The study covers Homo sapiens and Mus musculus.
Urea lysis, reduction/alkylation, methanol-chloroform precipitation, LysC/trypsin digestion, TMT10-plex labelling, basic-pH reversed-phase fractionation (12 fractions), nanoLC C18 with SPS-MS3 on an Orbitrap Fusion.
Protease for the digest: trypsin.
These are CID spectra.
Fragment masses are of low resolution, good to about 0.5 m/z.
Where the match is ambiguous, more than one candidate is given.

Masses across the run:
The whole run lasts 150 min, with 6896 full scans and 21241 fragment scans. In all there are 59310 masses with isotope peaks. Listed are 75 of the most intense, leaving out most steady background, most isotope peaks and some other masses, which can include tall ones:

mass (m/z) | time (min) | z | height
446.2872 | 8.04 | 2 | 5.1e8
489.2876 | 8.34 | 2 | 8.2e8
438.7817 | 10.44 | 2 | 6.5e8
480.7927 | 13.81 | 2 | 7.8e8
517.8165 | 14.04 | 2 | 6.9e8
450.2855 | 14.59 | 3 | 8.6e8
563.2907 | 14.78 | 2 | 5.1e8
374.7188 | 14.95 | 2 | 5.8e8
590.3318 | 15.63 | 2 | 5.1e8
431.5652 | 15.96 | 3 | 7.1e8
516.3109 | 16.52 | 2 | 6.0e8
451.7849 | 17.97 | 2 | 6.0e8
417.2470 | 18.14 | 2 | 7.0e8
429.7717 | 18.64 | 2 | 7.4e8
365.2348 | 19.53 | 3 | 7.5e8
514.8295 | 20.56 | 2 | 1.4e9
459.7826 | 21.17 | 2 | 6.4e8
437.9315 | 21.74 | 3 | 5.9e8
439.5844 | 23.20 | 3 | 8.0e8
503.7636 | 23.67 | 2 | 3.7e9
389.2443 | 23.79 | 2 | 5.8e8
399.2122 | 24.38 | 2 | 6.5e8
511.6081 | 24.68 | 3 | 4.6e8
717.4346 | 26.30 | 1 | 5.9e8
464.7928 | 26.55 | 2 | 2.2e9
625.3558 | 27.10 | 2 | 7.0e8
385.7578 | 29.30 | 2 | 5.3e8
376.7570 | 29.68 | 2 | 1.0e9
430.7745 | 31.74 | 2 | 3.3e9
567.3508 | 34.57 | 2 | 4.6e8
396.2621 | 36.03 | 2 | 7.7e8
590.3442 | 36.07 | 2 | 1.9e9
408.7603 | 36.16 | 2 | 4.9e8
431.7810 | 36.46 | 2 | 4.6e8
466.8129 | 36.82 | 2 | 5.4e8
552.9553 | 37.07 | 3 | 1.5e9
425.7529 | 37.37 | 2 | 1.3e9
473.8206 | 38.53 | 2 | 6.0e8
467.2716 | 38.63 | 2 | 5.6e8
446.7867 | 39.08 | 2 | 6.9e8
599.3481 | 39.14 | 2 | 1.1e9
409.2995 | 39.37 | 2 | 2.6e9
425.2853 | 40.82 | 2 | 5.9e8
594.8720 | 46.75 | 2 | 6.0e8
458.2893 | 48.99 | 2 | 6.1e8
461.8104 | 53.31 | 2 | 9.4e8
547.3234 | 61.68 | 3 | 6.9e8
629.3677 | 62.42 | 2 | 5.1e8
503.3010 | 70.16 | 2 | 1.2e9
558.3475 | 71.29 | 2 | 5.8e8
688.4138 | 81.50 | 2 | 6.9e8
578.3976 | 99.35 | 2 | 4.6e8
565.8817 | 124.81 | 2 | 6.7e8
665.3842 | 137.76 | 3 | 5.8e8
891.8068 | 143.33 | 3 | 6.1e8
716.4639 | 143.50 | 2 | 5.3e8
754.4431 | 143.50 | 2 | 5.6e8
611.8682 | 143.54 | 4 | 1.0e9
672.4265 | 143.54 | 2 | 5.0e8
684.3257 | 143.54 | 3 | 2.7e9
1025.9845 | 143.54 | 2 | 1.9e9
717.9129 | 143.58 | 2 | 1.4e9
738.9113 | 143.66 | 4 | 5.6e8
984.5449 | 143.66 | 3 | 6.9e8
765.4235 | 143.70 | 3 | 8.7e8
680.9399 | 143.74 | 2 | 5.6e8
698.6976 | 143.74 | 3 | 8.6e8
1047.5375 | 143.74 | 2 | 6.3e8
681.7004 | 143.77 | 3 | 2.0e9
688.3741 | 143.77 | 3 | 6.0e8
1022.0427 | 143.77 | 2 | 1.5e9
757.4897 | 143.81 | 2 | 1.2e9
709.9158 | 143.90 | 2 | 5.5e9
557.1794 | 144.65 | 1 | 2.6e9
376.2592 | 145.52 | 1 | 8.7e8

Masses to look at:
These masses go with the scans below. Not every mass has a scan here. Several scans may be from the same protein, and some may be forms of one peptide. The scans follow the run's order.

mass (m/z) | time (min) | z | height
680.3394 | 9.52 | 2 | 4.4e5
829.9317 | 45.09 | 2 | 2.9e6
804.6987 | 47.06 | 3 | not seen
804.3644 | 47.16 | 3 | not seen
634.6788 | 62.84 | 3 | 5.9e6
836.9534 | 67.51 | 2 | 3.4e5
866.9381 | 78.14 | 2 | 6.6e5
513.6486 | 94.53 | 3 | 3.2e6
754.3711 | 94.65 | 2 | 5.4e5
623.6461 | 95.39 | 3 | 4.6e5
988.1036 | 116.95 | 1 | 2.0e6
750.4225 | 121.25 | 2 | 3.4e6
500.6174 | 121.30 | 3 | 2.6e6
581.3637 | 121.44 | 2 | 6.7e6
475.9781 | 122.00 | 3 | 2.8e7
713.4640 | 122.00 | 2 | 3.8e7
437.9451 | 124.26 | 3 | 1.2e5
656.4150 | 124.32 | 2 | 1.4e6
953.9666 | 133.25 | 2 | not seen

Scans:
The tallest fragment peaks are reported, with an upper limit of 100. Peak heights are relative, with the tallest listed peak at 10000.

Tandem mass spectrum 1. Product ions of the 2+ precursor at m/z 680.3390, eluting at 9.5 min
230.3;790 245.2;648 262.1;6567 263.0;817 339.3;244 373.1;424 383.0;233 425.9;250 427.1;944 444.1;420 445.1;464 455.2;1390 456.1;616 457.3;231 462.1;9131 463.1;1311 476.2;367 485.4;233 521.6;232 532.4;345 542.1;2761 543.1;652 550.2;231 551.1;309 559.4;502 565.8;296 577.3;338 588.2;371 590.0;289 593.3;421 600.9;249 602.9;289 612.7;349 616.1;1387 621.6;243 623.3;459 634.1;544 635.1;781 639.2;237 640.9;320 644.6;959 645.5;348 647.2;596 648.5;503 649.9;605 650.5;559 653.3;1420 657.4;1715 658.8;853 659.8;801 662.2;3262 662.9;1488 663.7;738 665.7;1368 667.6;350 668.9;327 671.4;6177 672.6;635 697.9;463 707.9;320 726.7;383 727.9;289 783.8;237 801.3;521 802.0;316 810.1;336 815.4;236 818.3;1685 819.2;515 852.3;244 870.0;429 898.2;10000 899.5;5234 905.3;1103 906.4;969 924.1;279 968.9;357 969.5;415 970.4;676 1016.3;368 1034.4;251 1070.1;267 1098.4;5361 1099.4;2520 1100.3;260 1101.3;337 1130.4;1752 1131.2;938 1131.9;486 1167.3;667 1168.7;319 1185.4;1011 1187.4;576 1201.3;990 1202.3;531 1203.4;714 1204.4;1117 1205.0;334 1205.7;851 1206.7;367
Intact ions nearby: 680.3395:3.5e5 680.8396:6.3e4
Best match: [TMT6plex]-PQSPSGDAESR
Confidence: 99%
Protein: Kelch repeat and BTB domain-containing protein 11 (Kbtbd11, Q8BNW9)
Peaks accounted for: y2 (262.1), y4 (462.1), y6 (634.1), y8 (818.3), y9 (905.3), b2 (455.2), b3 (542.1), b7 (898.2), b8 (969.5), b9 (1098.4), b10 (1185.4), y3-H2O (373.1), y6-H2O (616.1), y8-NH3 (801.3), y10-NH3 (1016.3), a2 (427.1), precursor-H2O++ (671.4), y4 M+1 (463.1), b3 M+1 (543.1), y8 M+1 (819.2), b9 M+1 (1099.4)

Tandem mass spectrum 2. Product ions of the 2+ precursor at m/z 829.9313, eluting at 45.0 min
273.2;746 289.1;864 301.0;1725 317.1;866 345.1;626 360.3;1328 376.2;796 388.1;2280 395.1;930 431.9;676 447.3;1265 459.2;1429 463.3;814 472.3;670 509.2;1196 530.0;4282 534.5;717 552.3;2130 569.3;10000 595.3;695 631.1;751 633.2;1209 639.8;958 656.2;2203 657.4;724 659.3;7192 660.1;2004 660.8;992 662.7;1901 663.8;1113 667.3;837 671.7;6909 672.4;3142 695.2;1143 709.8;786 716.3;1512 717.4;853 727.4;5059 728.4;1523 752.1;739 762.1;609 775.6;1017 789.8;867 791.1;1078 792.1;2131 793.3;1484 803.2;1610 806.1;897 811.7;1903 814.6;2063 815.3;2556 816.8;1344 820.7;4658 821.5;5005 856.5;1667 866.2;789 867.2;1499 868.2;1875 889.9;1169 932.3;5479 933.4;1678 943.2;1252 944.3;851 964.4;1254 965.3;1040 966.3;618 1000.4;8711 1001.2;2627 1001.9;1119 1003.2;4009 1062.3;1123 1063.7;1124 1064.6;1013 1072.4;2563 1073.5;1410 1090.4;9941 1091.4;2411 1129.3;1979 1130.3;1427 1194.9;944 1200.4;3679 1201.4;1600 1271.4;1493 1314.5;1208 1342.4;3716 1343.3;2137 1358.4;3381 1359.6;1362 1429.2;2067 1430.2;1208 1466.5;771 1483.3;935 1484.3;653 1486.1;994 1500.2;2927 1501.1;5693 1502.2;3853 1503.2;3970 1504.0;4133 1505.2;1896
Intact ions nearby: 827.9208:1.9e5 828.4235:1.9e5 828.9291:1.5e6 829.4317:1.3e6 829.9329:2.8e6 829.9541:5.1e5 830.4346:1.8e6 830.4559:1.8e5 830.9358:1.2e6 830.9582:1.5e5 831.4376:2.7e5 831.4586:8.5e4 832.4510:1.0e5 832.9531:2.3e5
Best match: [TMT6plex]-ASAAEGSEASPPSLR
Confidence: 99%
Protein: Kelch repeat and BTB domain-containing protein 11 (Kbtbd11, Q8BNW9)
Peaks accounted for: y4 (472.3), y5 (569.3), y6 (656.2), y7 (727.4), y8 (856.5), y10 (1000.4), y11 (1129.3), y12 (1200.4), y13 (1271.4), y14 (1358.4), b1 (301.0), b2 (388.1), b3 (459.2), b5 (659.3), b6 (716.3), b7 (803.2), b8 (932.3), b10 (1090.4), y5-NH3 (552.3), b10-H2O (1072.4), a1 (273.2), precursor-H2O++ (820.7), y6 M+1 (657.4), b5 M+1 (660.1), b6 M+1 (717.4), y7 M+1 (728.4), b8 M+1 (933.4), y10 M+1 (1001.2), b10-H2O M+1 (1073.5), b10 M+1 (1091.4), y11 M+1 (1130.3), y12 M+1 (1201.4)

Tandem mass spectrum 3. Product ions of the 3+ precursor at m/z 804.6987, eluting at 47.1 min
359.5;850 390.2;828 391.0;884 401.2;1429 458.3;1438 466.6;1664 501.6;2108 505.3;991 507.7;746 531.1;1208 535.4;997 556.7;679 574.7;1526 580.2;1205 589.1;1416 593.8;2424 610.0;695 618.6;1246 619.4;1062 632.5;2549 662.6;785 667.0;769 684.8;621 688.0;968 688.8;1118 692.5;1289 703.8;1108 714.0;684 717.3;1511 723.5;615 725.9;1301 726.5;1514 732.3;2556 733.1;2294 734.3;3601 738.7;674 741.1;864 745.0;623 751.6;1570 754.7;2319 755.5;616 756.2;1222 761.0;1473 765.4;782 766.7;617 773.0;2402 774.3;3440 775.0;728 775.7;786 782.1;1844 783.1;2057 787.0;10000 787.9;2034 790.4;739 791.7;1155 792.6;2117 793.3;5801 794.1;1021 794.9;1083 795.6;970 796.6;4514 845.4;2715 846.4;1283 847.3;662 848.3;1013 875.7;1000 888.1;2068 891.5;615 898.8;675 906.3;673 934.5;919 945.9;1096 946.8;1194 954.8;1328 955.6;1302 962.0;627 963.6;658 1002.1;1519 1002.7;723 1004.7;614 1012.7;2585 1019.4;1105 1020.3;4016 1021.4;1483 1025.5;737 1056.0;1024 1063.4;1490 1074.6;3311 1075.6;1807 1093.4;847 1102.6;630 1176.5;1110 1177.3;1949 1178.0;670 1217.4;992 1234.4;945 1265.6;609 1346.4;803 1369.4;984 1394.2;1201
Best match: [TMT6plex]-TSSLNLSEDSEGGGDNNDSQR picked at isotope +1
Confidence: 85%
Protein: Roquin-1 (Rc3h1, Q4VGL6)
Peaks accounted for: y3 (390.2), y7 (848.3), y10 (1019.4), y11++ (574.7), b5 (732.3), b6 (845.4), b9 (1176.5), b10++ (632.5), b3 or y4 (505.3), b6 M+1 (846.4)

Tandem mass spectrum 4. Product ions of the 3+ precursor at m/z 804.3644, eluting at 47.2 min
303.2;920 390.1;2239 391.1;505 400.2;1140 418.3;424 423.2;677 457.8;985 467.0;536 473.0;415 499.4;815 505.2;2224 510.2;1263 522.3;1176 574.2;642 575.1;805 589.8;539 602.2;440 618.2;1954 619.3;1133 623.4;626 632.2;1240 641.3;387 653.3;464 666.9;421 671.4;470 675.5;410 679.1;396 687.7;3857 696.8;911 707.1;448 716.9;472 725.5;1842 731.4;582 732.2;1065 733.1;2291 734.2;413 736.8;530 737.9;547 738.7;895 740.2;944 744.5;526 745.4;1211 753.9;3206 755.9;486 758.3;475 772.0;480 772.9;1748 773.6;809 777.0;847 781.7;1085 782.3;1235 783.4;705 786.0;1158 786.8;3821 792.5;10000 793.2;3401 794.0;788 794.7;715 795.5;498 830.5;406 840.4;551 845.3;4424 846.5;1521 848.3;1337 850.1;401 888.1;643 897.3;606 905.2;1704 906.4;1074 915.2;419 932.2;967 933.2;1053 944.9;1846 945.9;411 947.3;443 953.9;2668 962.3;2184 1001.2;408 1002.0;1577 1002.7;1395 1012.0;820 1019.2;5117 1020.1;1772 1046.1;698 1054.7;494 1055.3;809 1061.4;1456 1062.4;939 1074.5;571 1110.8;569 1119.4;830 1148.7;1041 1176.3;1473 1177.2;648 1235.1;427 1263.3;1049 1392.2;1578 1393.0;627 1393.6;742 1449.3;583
Best match: [TMT6plex]-TSSLNLSEDSEGGGDNNDSQR
Confidence: 99%
Protein: Roquin-1 (Rc3h1, Q4VGL6)
Peaks accounted for: y2 (303.2), y3 (390.1), y6 (733.1), y7 (848.3), y8 (905.2), y9 (962.3), y10 (1019.2), y10++ (510.2), y11++ (575.1), y14++ (740.2), b5 (732.2), b6 (845.3), b7 (932.2), b8 (1061.4), b9 (1176.3), b10 (1263.3), b10++ (632.2), b11++ (696.8), b12++ (725.5), b13++ (753.9), b14++ (782.3), b19++ (1055.3), b20++ (1119.4), b11-H2O++ (687.7), b3 or y4 (505.2), b4 or y12++ (618.2), b17-H2O++ or y18-H2O++ (944.9), y18++ or b17++ (953.9), y3 M+1 (391.1), y6 M+1 (734.2), b6 M+1 (846.5), y10 M+1 (1020.1), b8 M+1 (1062.4), b9 M+1 (1177.2)

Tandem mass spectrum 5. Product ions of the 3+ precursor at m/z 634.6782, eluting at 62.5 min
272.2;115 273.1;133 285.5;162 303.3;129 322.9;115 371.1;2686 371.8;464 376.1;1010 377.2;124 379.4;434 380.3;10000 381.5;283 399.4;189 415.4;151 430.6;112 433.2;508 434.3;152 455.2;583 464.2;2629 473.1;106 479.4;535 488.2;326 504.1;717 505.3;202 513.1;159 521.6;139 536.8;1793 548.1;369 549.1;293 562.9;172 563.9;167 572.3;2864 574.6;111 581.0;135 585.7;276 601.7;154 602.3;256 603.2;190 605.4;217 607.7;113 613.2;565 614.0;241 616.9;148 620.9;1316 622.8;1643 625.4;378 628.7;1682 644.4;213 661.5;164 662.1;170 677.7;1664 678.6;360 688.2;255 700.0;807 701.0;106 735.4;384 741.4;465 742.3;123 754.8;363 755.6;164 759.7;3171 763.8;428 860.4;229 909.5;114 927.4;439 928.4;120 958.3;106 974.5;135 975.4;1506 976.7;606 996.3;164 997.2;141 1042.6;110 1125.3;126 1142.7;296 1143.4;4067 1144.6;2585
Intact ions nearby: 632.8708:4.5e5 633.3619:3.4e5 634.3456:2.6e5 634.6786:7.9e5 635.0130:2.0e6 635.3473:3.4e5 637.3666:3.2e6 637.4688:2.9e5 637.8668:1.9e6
Best match: [TMT6plex]-EESLATDPAPGTQK[TMT6plex]
Confidence: 99%
Protein: Isoform 7 of PALM2-AKAP2 fusion protein (Pakap, O54931-7)
Peaks accounted for: y1 (376.1), y2 (504.1), y3 (605.4), y5 (759.7), y7 (927.4), y7++ (464.2), b4 (688.2), b6 (860.4), b7 (975.4), b8++ (536.8), b10++ (620.9), b12++ (700.0), y4-H2O (644.4), y7-H2O++ (455.2), b13-H2O++ (754.8), y5++ or b5++ (380.3), y9++ or b9++ (572.3), y9 or b9 (1143.4), precursor-H2O+++ (628.7), y1 M+1 (377.2), y2 M+1 (505.3), y7 M+1 (928.4)

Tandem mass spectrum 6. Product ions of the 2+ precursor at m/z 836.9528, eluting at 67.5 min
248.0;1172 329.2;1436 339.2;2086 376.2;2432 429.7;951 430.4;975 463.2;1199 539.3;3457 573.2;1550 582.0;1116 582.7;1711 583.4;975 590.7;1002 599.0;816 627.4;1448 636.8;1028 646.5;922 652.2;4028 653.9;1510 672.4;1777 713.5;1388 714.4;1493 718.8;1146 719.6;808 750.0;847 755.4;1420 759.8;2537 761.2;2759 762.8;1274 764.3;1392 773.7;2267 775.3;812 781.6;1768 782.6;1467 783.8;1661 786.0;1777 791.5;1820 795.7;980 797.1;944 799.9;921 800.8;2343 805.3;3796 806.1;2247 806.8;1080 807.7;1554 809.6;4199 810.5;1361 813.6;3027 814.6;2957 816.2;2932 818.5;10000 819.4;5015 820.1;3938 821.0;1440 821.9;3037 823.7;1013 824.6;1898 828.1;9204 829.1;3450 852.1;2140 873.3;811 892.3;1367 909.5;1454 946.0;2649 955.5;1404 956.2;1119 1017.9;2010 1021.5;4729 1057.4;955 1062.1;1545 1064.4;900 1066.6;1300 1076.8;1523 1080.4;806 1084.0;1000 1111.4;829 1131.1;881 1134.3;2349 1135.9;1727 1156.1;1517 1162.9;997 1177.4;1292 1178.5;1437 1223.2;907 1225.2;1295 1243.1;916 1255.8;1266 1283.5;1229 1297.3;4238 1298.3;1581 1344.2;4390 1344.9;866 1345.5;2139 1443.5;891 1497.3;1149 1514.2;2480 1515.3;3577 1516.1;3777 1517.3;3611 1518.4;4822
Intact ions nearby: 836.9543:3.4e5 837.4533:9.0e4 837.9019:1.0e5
Best match: [TMT6plex]-VTC[Carbamidomethyl]QSSELYK[TMT6plex]
Confidence: 99%
Protein: Alpha-1,6-mannosylglycoprotein 6-beta-N-acetylglucosaminyltransferase A (Mgat5, Q8R4G6)
Peaks accounted for: y1 (376.2), y2 (539.3), y3 (652.2), y6 (955.5), y9 (1344.2), b1 (329.2), b5 (805.3), b6 (892.3), b7 (1021.5), b8 (1134.3), b9 (1297.3), precursor-H2O++ (828.1), b5 M+1 (806.1), b9 M+1 (1298.3)

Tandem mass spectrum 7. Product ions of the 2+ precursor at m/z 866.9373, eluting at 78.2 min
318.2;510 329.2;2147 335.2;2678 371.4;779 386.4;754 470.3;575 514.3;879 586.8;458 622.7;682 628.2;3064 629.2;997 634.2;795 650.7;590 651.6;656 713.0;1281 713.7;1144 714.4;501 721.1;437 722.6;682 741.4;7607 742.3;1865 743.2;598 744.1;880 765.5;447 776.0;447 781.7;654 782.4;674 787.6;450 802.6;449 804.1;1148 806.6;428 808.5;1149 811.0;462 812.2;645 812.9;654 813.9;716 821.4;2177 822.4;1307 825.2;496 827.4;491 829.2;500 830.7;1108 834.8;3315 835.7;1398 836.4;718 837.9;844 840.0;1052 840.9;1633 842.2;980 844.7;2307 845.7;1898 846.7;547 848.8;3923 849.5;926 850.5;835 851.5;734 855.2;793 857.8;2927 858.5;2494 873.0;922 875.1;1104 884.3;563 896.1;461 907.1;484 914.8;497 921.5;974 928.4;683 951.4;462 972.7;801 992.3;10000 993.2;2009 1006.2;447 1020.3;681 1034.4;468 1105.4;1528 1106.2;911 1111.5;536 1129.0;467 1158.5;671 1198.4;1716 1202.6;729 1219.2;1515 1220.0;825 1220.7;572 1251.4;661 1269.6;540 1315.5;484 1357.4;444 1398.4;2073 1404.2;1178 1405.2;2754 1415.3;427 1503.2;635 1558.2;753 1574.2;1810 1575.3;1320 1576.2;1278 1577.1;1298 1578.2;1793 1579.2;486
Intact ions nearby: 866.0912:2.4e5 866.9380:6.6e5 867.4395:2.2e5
Best match: [TMT6plex]-VGQNLPLC[Carbamidomethyl]GTEC[Carbamidomethyl]R
Confidence: 99%
Protein: Protein AAR2 homolog (Aar2, Q9D2V5)
Peaks accounted for: y2 (335.2), y8 (992.3), y9 (1105.4), y10 (1219.2), b1 (329.2), b3 (514.3), b4 (628.2), b5 (741.4), b7 (951.4), b8 (1111.5), b10 (1269.6), b11 (1398.4), b6-NH3 (821.4), b10-H2O (1251.4), precursor-H2O++ (857.8), b4 M+1 (629.2), b5 M+1 (742.3), b6-NH3 M+1 (822.4), y8 M+1 (993.2), y10 M+1 (1220.0)

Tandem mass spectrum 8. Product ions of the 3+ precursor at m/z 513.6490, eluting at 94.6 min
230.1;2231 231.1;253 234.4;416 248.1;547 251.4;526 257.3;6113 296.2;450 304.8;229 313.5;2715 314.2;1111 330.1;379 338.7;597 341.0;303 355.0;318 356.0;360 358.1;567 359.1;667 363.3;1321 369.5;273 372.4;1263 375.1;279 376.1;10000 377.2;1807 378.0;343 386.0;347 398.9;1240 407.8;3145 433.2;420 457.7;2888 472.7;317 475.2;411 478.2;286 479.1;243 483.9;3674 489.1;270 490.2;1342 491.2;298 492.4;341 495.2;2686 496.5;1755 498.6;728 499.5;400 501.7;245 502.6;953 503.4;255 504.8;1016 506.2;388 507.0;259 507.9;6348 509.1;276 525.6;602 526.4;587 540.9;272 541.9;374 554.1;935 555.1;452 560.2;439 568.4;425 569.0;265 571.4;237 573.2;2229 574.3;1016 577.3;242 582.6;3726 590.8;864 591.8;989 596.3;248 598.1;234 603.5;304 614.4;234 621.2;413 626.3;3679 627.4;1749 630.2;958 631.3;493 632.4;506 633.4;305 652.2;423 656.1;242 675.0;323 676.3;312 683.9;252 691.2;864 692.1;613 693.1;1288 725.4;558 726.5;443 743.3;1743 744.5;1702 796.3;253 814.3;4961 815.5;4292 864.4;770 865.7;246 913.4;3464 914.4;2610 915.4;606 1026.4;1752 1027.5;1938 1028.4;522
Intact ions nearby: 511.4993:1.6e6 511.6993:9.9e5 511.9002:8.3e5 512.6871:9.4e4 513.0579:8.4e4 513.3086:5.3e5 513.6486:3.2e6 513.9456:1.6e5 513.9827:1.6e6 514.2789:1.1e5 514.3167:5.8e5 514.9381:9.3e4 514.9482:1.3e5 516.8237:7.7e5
Best match: [TMT6plex]-EVN[Deamidated]GIAVLHK[TMT6plex]
Confidence: 95%
Protein: MAGUK p55 subfamily member 3 (Mpp3, O88910)
Peaks accounted for: y1 (376.1), y2++ (257.3), y3 (626.3), y3++ (313.5), y4 (725.4), y7++ (483.9), y9++ (590.8), b3 (573.2), b4 (630.2), b5 (743.3), b5++ (372.4), b6 (814.3), b6++ (407.8), b7 (913.4), b7++ (457.7), b8 (1026.4), b9++ (582.6), y1-H2O (358.1), y2-H2O (495.2), b8-H2O++ (504.8), y4++ or b5-H2O++ (363.3), y5++ or b6-H2O++ (398.9), precursor-H2O+++ (507.9), y1 M+1 (377.2), b3 M+1 (574.3), y3 M+1 (627.4), b4 M+1 (631.3)

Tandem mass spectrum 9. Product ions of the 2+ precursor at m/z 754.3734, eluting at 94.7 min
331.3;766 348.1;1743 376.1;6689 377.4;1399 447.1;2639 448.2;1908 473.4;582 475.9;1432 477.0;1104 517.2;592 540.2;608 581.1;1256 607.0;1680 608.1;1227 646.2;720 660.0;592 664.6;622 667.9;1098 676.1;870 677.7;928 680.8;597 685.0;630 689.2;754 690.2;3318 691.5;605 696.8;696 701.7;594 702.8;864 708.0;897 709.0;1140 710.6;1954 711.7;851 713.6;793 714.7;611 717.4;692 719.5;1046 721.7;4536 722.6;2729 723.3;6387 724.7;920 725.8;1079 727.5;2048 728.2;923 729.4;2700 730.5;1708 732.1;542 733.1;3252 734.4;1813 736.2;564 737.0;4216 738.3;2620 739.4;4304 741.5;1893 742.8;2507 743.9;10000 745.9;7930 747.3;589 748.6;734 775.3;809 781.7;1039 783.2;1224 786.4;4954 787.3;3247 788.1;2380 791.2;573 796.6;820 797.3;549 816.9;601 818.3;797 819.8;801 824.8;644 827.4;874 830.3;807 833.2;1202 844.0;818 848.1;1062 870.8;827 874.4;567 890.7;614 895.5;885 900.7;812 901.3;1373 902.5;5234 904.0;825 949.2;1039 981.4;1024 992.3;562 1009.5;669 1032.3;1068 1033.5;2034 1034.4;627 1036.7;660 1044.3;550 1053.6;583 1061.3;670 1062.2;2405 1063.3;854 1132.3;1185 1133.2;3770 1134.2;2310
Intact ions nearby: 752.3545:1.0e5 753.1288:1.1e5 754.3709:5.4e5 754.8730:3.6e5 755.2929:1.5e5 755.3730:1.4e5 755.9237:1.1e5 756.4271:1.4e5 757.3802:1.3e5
Best match: [Acetyl]-SSMQMDPELAK[TMT6plex]
Confidence: 98%
Protein: Protein AAR2 homolog (Aar2, Q9D2V5)
Peaks accounted for: y1 (376.1), y2 (447.1), y4 (689.2), y5 (786.4), y6 (901.3), y7 (1032.3), y9++ (646.2), y10++ (690.2), b3 (348.1), b4 (475.9), b5 (607.0), b9 (1061.3), b10 (1132.3), b9-NH3 (1044.3), a7 (791.2), y5 M+1 (787.3)

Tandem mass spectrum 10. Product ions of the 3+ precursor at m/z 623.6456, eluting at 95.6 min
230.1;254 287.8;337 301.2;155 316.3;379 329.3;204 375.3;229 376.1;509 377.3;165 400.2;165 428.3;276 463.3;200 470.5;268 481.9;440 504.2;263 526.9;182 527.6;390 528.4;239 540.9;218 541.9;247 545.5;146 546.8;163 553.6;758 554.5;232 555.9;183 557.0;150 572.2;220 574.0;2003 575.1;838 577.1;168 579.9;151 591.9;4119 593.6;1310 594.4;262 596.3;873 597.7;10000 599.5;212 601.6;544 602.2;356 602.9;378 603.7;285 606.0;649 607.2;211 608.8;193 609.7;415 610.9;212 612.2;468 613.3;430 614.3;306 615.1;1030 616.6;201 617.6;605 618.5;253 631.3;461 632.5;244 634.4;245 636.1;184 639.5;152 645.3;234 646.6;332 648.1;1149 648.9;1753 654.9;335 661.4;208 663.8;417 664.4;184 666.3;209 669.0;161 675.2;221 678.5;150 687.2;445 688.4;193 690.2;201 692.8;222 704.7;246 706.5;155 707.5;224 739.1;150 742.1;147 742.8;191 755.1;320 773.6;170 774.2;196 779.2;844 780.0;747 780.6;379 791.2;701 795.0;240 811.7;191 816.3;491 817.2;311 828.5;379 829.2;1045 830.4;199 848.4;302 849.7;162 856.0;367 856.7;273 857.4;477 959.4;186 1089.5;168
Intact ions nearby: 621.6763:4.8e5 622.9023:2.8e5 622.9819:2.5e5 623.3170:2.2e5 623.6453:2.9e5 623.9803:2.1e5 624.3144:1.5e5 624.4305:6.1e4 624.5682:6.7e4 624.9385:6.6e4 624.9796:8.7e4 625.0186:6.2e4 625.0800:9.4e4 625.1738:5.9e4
Best match: [TMT6plex]-M[Oxidation]FQQC[Carbamidomethyl]LELPSQSR
Confidence: 90%
Protein: Nck-associated protein 1 (Nckap1, P28660)
Peaks accounted for: y5 (574.0), y6 (687.2), y7 (816.3), b7++ (591.9), b8++ (648.1), y5 M+1 (575.1), y7 M+1 (817.2)

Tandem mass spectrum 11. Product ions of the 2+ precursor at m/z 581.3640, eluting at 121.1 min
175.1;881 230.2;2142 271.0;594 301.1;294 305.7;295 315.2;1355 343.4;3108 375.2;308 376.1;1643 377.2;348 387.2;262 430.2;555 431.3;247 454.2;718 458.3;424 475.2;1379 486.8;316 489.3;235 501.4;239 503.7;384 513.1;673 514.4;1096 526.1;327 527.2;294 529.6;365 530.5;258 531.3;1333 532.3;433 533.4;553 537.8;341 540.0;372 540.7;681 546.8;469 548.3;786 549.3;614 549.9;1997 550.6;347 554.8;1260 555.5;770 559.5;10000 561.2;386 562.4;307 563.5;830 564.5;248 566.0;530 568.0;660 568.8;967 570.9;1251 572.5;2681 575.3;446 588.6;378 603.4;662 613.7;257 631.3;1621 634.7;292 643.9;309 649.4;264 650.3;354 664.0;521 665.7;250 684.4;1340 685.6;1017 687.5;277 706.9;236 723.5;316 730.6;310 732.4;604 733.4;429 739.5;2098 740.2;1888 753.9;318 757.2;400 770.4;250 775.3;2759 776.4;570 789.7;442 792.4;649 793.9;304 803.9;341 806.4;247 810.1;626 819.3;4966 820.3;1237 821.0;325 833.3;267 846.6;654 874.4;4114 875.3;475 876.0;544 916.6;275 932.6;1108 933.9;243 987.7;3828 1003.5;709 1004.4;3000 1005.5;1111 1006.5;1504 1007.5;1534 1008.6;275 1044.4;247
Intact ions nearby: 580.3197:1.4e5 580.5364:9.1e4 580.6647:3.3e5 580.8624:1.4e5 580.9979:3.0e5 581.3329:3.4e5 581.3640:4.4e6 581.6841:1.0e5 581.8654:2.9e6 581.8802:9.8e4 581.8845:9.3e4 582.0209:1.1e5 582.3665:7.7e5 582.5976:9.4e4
Best match: [TMT6plex]-LSTPFVIR
Confidence: 98%
Protein: Guanylate cyclase soluble subunit alpha-2 (GUCY1A2, P33402, Homo sapiens)
Peaks accounted for: y1 (175.1), y3 (387.2), y5 (631.3), y6 (732.4), y7 (819.3), b2 (430.2), b3 (531.3), b5 (775.3), b6 (874.4), a1 (315.2), precursor-H2O++ (572.5), b3 M+1 (532.3), b5 M+1 (776.4), y7 M+1 (820.3), b6 M+1 (875.3)

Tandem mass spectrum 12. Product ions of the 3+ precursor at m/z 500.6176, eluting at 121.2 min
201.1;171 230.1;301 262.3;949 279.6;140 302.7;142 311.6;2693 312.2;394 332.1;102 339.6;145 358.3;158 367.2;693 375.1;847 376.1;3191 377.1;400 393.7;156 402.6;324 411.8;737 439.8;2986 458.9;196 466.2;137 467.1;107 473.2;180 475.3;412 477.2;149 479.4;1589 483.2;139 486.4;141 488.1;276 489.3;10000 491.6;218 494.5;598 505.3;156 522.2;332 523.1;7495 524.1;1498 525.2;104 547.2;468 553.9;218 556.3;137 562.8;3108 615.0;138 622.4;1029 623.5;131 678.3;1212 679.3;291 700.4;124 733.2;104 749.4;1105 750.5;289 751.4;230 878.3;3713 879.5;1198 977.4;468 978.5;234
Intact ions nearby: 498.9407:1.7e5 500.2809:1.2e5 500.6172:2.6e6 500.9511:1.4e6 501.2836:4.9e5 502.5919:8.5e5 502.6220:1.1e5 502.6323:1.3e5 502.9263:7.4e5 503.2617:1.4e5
Best match: [TMT6plex]-GFIMAEVM[Oxidation]K[TMT6plex]
Confidence: 99%
Protein: Obg-like ATPase 1 (Ola1, Q9CZ30)
Peaks accounted for: y1 (376.1), y2 (523.1), y2++ (262.3), y3 (622.4), y3++ (311.6), y5++ (411.8), b3 (547.2), b4 (678.3), b5 (749.4), b5++ (375.1), b6 (878.3), b6++ (439.8), b7 (977.4), b7++ (489.3), b8++ (562.8), y5-H2O++ (402.6), b8-H2O++ (553.9), precursor-H2O+++ (494.5), y1 M+1 (377.1), y2 M+1 (524.1), y3 M+1 (623.5), b4 M+1 (679.3), b5 M+1 (750.5), b7 M+1 (978.5)

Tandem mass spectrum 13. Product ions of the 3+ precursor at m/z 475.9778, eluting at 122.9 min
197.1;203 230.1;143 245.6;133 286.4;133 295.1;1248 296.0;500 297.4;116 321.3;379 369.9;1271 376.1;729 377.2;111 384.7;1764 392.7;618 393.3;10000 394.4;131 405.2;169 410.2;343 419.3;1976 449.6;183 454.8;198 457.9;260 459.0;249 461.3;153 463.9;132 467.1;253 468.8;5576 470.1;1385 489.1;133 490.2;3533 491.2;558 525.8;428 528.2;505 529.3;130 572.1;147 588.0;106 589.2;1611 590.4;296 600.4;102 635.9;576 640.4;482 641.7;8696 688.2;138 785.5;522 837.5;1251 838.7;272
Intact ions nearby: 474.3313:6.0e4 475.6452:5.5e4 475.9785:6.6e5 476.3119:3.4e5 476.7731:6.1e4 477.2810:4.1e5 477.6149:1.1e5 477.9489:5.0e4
Best match: [TMT6plex]-NLAIPVVNK[TMT6plex]
Confidence: 99%
Protein: Rap1 GTPase-GDP dissociation stimulator 1 (Rap1gds1, E9Q912)
Peaks accounted for: y1 (376.1), y2 (490.2), y3 (589.2), y3++ (295.1), y5 (785.5), y5++ (393.3), b3 (528.2), b4++ (321.3), b5++ (369.9), b6 (837.5), b6++ (419.3), b7++ (468.8), b8++ (525.8), b6-H2O++ (410.2), y5-NH3++ or y5-H2O++ (384.7), y1 M+1 (377.2), y2 M+1 (491.2), b3 M+1 (529.3), b6 M+1 (838.7)

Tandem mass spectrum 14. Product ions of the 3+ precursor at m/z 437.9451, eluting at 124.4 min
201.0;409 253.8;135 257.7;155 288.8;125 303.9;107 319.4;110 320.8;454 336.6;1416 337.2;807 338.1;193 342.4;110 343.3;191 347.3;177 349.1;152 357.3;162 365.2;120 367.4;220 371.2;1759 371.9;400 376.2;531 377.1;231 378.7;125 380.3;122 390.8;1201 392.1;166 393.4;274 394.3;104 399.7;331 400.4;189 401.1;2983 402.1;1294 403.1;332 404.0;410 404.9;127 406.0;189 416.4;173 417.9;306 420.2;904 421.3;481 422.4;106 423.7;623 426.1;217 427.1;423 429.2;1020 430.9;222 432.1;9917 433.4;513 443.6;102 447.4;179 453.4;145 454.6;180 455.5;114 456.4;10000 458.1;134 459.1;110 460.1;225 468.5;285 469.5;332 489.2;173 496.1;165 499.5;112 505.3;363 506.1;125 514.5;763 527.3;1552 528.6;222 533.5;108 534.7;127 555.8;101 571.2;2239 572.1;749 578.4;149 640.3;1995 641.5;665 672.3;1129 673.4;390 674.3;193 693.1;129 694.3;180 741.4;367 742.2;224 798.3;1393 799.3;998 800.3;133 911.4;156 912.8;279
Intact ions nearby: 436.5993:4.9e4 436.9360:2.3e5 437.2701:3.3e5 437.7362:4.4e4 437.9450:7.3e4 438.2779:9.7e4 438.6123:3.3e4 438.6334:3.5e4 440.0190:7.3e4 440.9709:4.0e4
Best match: [TMT6plex]-ALLITGIPER
Confidence: 99%
Protein: PNMA family member 8B (Pnma8b, G3X9N3)
Peaks accounted for: y3 (401.1), y5 (571.2), y6 (672.3), y6++ (336.6), b3 (527.3), b4 (640.3), b5 (741.4), b5++ (371.2), b6 (798.3), b6++ (399.7), b7++ (456.4), b6-H2O++ (390.8), precursor-H2O+++ (432.1), y5 M+1 (572.1), y6 M+1 (673.4), b5 M+1 (742.2)

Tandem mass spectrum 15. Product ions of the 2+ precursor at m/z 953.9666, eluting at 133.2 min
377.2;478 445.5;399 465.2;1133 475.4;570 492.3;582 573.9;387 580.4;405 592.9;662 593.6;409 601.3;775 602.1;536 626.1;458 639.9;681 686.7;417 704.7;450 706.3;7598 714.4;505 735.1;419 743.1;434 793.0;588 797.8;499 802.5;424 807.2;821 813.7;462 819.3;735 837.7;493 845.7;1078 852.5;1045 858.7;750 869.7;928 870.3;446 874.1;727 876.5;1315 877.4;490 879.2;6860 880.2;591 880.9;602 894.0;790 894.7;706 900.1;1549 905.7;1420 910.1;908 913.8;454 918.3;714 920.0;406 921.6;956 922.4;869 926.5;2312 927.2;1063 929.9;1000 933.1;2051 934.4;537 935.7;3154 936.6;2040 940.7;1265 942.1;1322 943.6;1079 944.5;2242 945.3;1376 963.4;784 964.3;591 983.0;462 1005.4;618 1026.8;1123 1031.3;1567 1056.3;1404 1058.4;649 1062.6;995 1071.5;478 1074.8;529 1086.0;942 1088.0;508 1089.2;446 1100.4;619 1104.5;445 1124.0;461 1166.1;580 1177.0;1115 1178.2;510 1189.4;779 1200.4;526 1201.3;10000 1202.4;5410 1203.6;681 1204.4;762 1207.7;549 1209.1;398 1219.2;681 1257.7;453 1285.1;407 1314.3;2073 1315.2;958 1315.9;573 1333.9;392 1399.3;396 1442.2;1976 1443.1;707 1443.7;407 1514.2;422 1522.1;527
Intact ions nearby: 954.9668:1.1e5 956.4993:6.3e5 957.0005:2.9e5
Best match: [TMT6plex]-EEIEDVSGILQC[Carbamidomethyl]TAN
Confidence: 99%
Protein: Guanylate cyclase soluble subunit alpha-2 (GUCY1A2, P33402, Homo sapiens)
Peaks accounted for: y4 (465.2), y6 (706.3), y7 (819.3), y8 (876.5), y9 (963.4), y10 (1062.6), b3 (601.3), b6 (944.5), b7 (1031.3), b9 (1201.3), y7-NH3 (802.5), b6-H2O (926.5), y8 M+1 (877.4), y9 M+1 (964.3), b9 M+1 (1202.4)

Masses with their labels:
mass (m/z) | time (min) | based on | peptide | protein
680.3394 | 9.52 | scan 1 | [TMT6plex]-PQSPSGDAESR | Kbtbd11
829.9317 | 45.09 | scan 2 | [TMT6plex]-ASAAEGSEASPPSLR | Kbtbd11
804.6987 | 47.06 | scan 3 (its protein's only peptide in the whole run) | [TMT6plex]-TSSLNLSEDSEGGGDNNDSQR picked at isotope +1 | Rc3h1 (rests on one peptide)
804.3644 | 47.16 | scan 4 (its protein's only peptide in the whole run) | [TMT6plex]-TSSLNLSEDSEGGGDNNDSQR | Rc3h1 (rests on one peptide)
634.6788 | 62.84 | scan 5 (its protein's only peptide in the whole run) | [TMT6plex]-EESLATDPAPGTQK[TMT6plex] | Pakap (rests on one peptide)
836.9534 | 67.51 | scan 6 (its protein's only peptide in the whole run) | [TMT6plex]-VTC[Carbamidomethyl]QSSELYK[TMT6plex] | Mgat5 (rests on one peptide)
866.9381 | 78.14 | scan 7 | [TMT6plex]-VGQNLPLC[Carbamidomethyl]GTEC[Carbamidomethyl]R | Aar2
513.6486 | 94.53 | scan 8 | [TMT6plex]-EVN[Deamidated]GIAVLHK[TMT6plex] | Mpp3
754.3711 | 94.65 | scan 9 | [Acetyl]-SSMQMDPELAK[TMT6plex] | Aar2
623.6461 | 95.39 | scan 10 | [TMT6plex]-M[Oxidation]FQQC[Carbamidomethyl]LELPSQSR | Nckap1
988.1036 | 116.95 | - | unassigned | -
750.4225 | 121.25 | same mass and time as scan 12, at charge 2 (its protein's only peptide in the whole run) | [TMT6plex]-GFIMAEVM[Oxidation]K[TMT6plex] | Ola1 (rests on one peptide)
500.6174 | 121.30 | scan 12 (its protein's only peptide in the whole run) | [TMT6plex]-GFIMAEVM[Oxidation]K[TMT6plex] | Ola1 (rests on one peptide)
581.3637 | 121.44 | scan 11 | [TMT6plex]-LSTPFVIR | GUCY1A2
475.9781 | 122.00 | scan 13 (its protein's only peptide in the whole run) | [TMT6plex]-NLAIPVVNK[TMT6plex] | Rap1gds1 (rests on one peptide)
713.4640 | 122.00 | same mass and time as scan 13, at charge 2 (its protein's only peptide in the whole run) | [TMT6plex]-NLAIPVVNK[TMT6plex] | Rap1gds1 (rests on one peptide)
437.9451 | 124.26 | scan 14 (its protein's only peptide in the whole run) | [TMT6plex]-ALLITGIPER | Pnma8b (rests on one peptide)
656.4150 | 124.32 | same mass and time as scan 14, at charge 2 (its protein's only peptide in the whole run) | [TMT6plex]-ALLITGIPER | Pnma8b (rests on one peptide)
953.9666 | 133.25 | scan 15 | [TMT6plex]-EEIEDVSGILQC[Carbamidomethyl]TAN | GUCY1A2

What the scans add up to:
- Scans 1 and 2: 2 peptides of Kelch repeat and BTB domain-containing protein 11 (Kbtbd11, Q8BNW9). These scans cover residues 61-75 and 318-328 of its 633 residues.
- Scans 7 and 9: 2 peptides of Protein AAR2 homolog (Aar2, Q9D2V5). These scans cover residues 2-12 and 174-186 of its 384 residues.
- Scans 11 and 15: 2 peptides of Guanylate cyclase soluble subunit alpha-2 (GUCY1A2, P33402, Homo sapiens). These scans cover residues 146-160 and 382-389 of its 732 residues.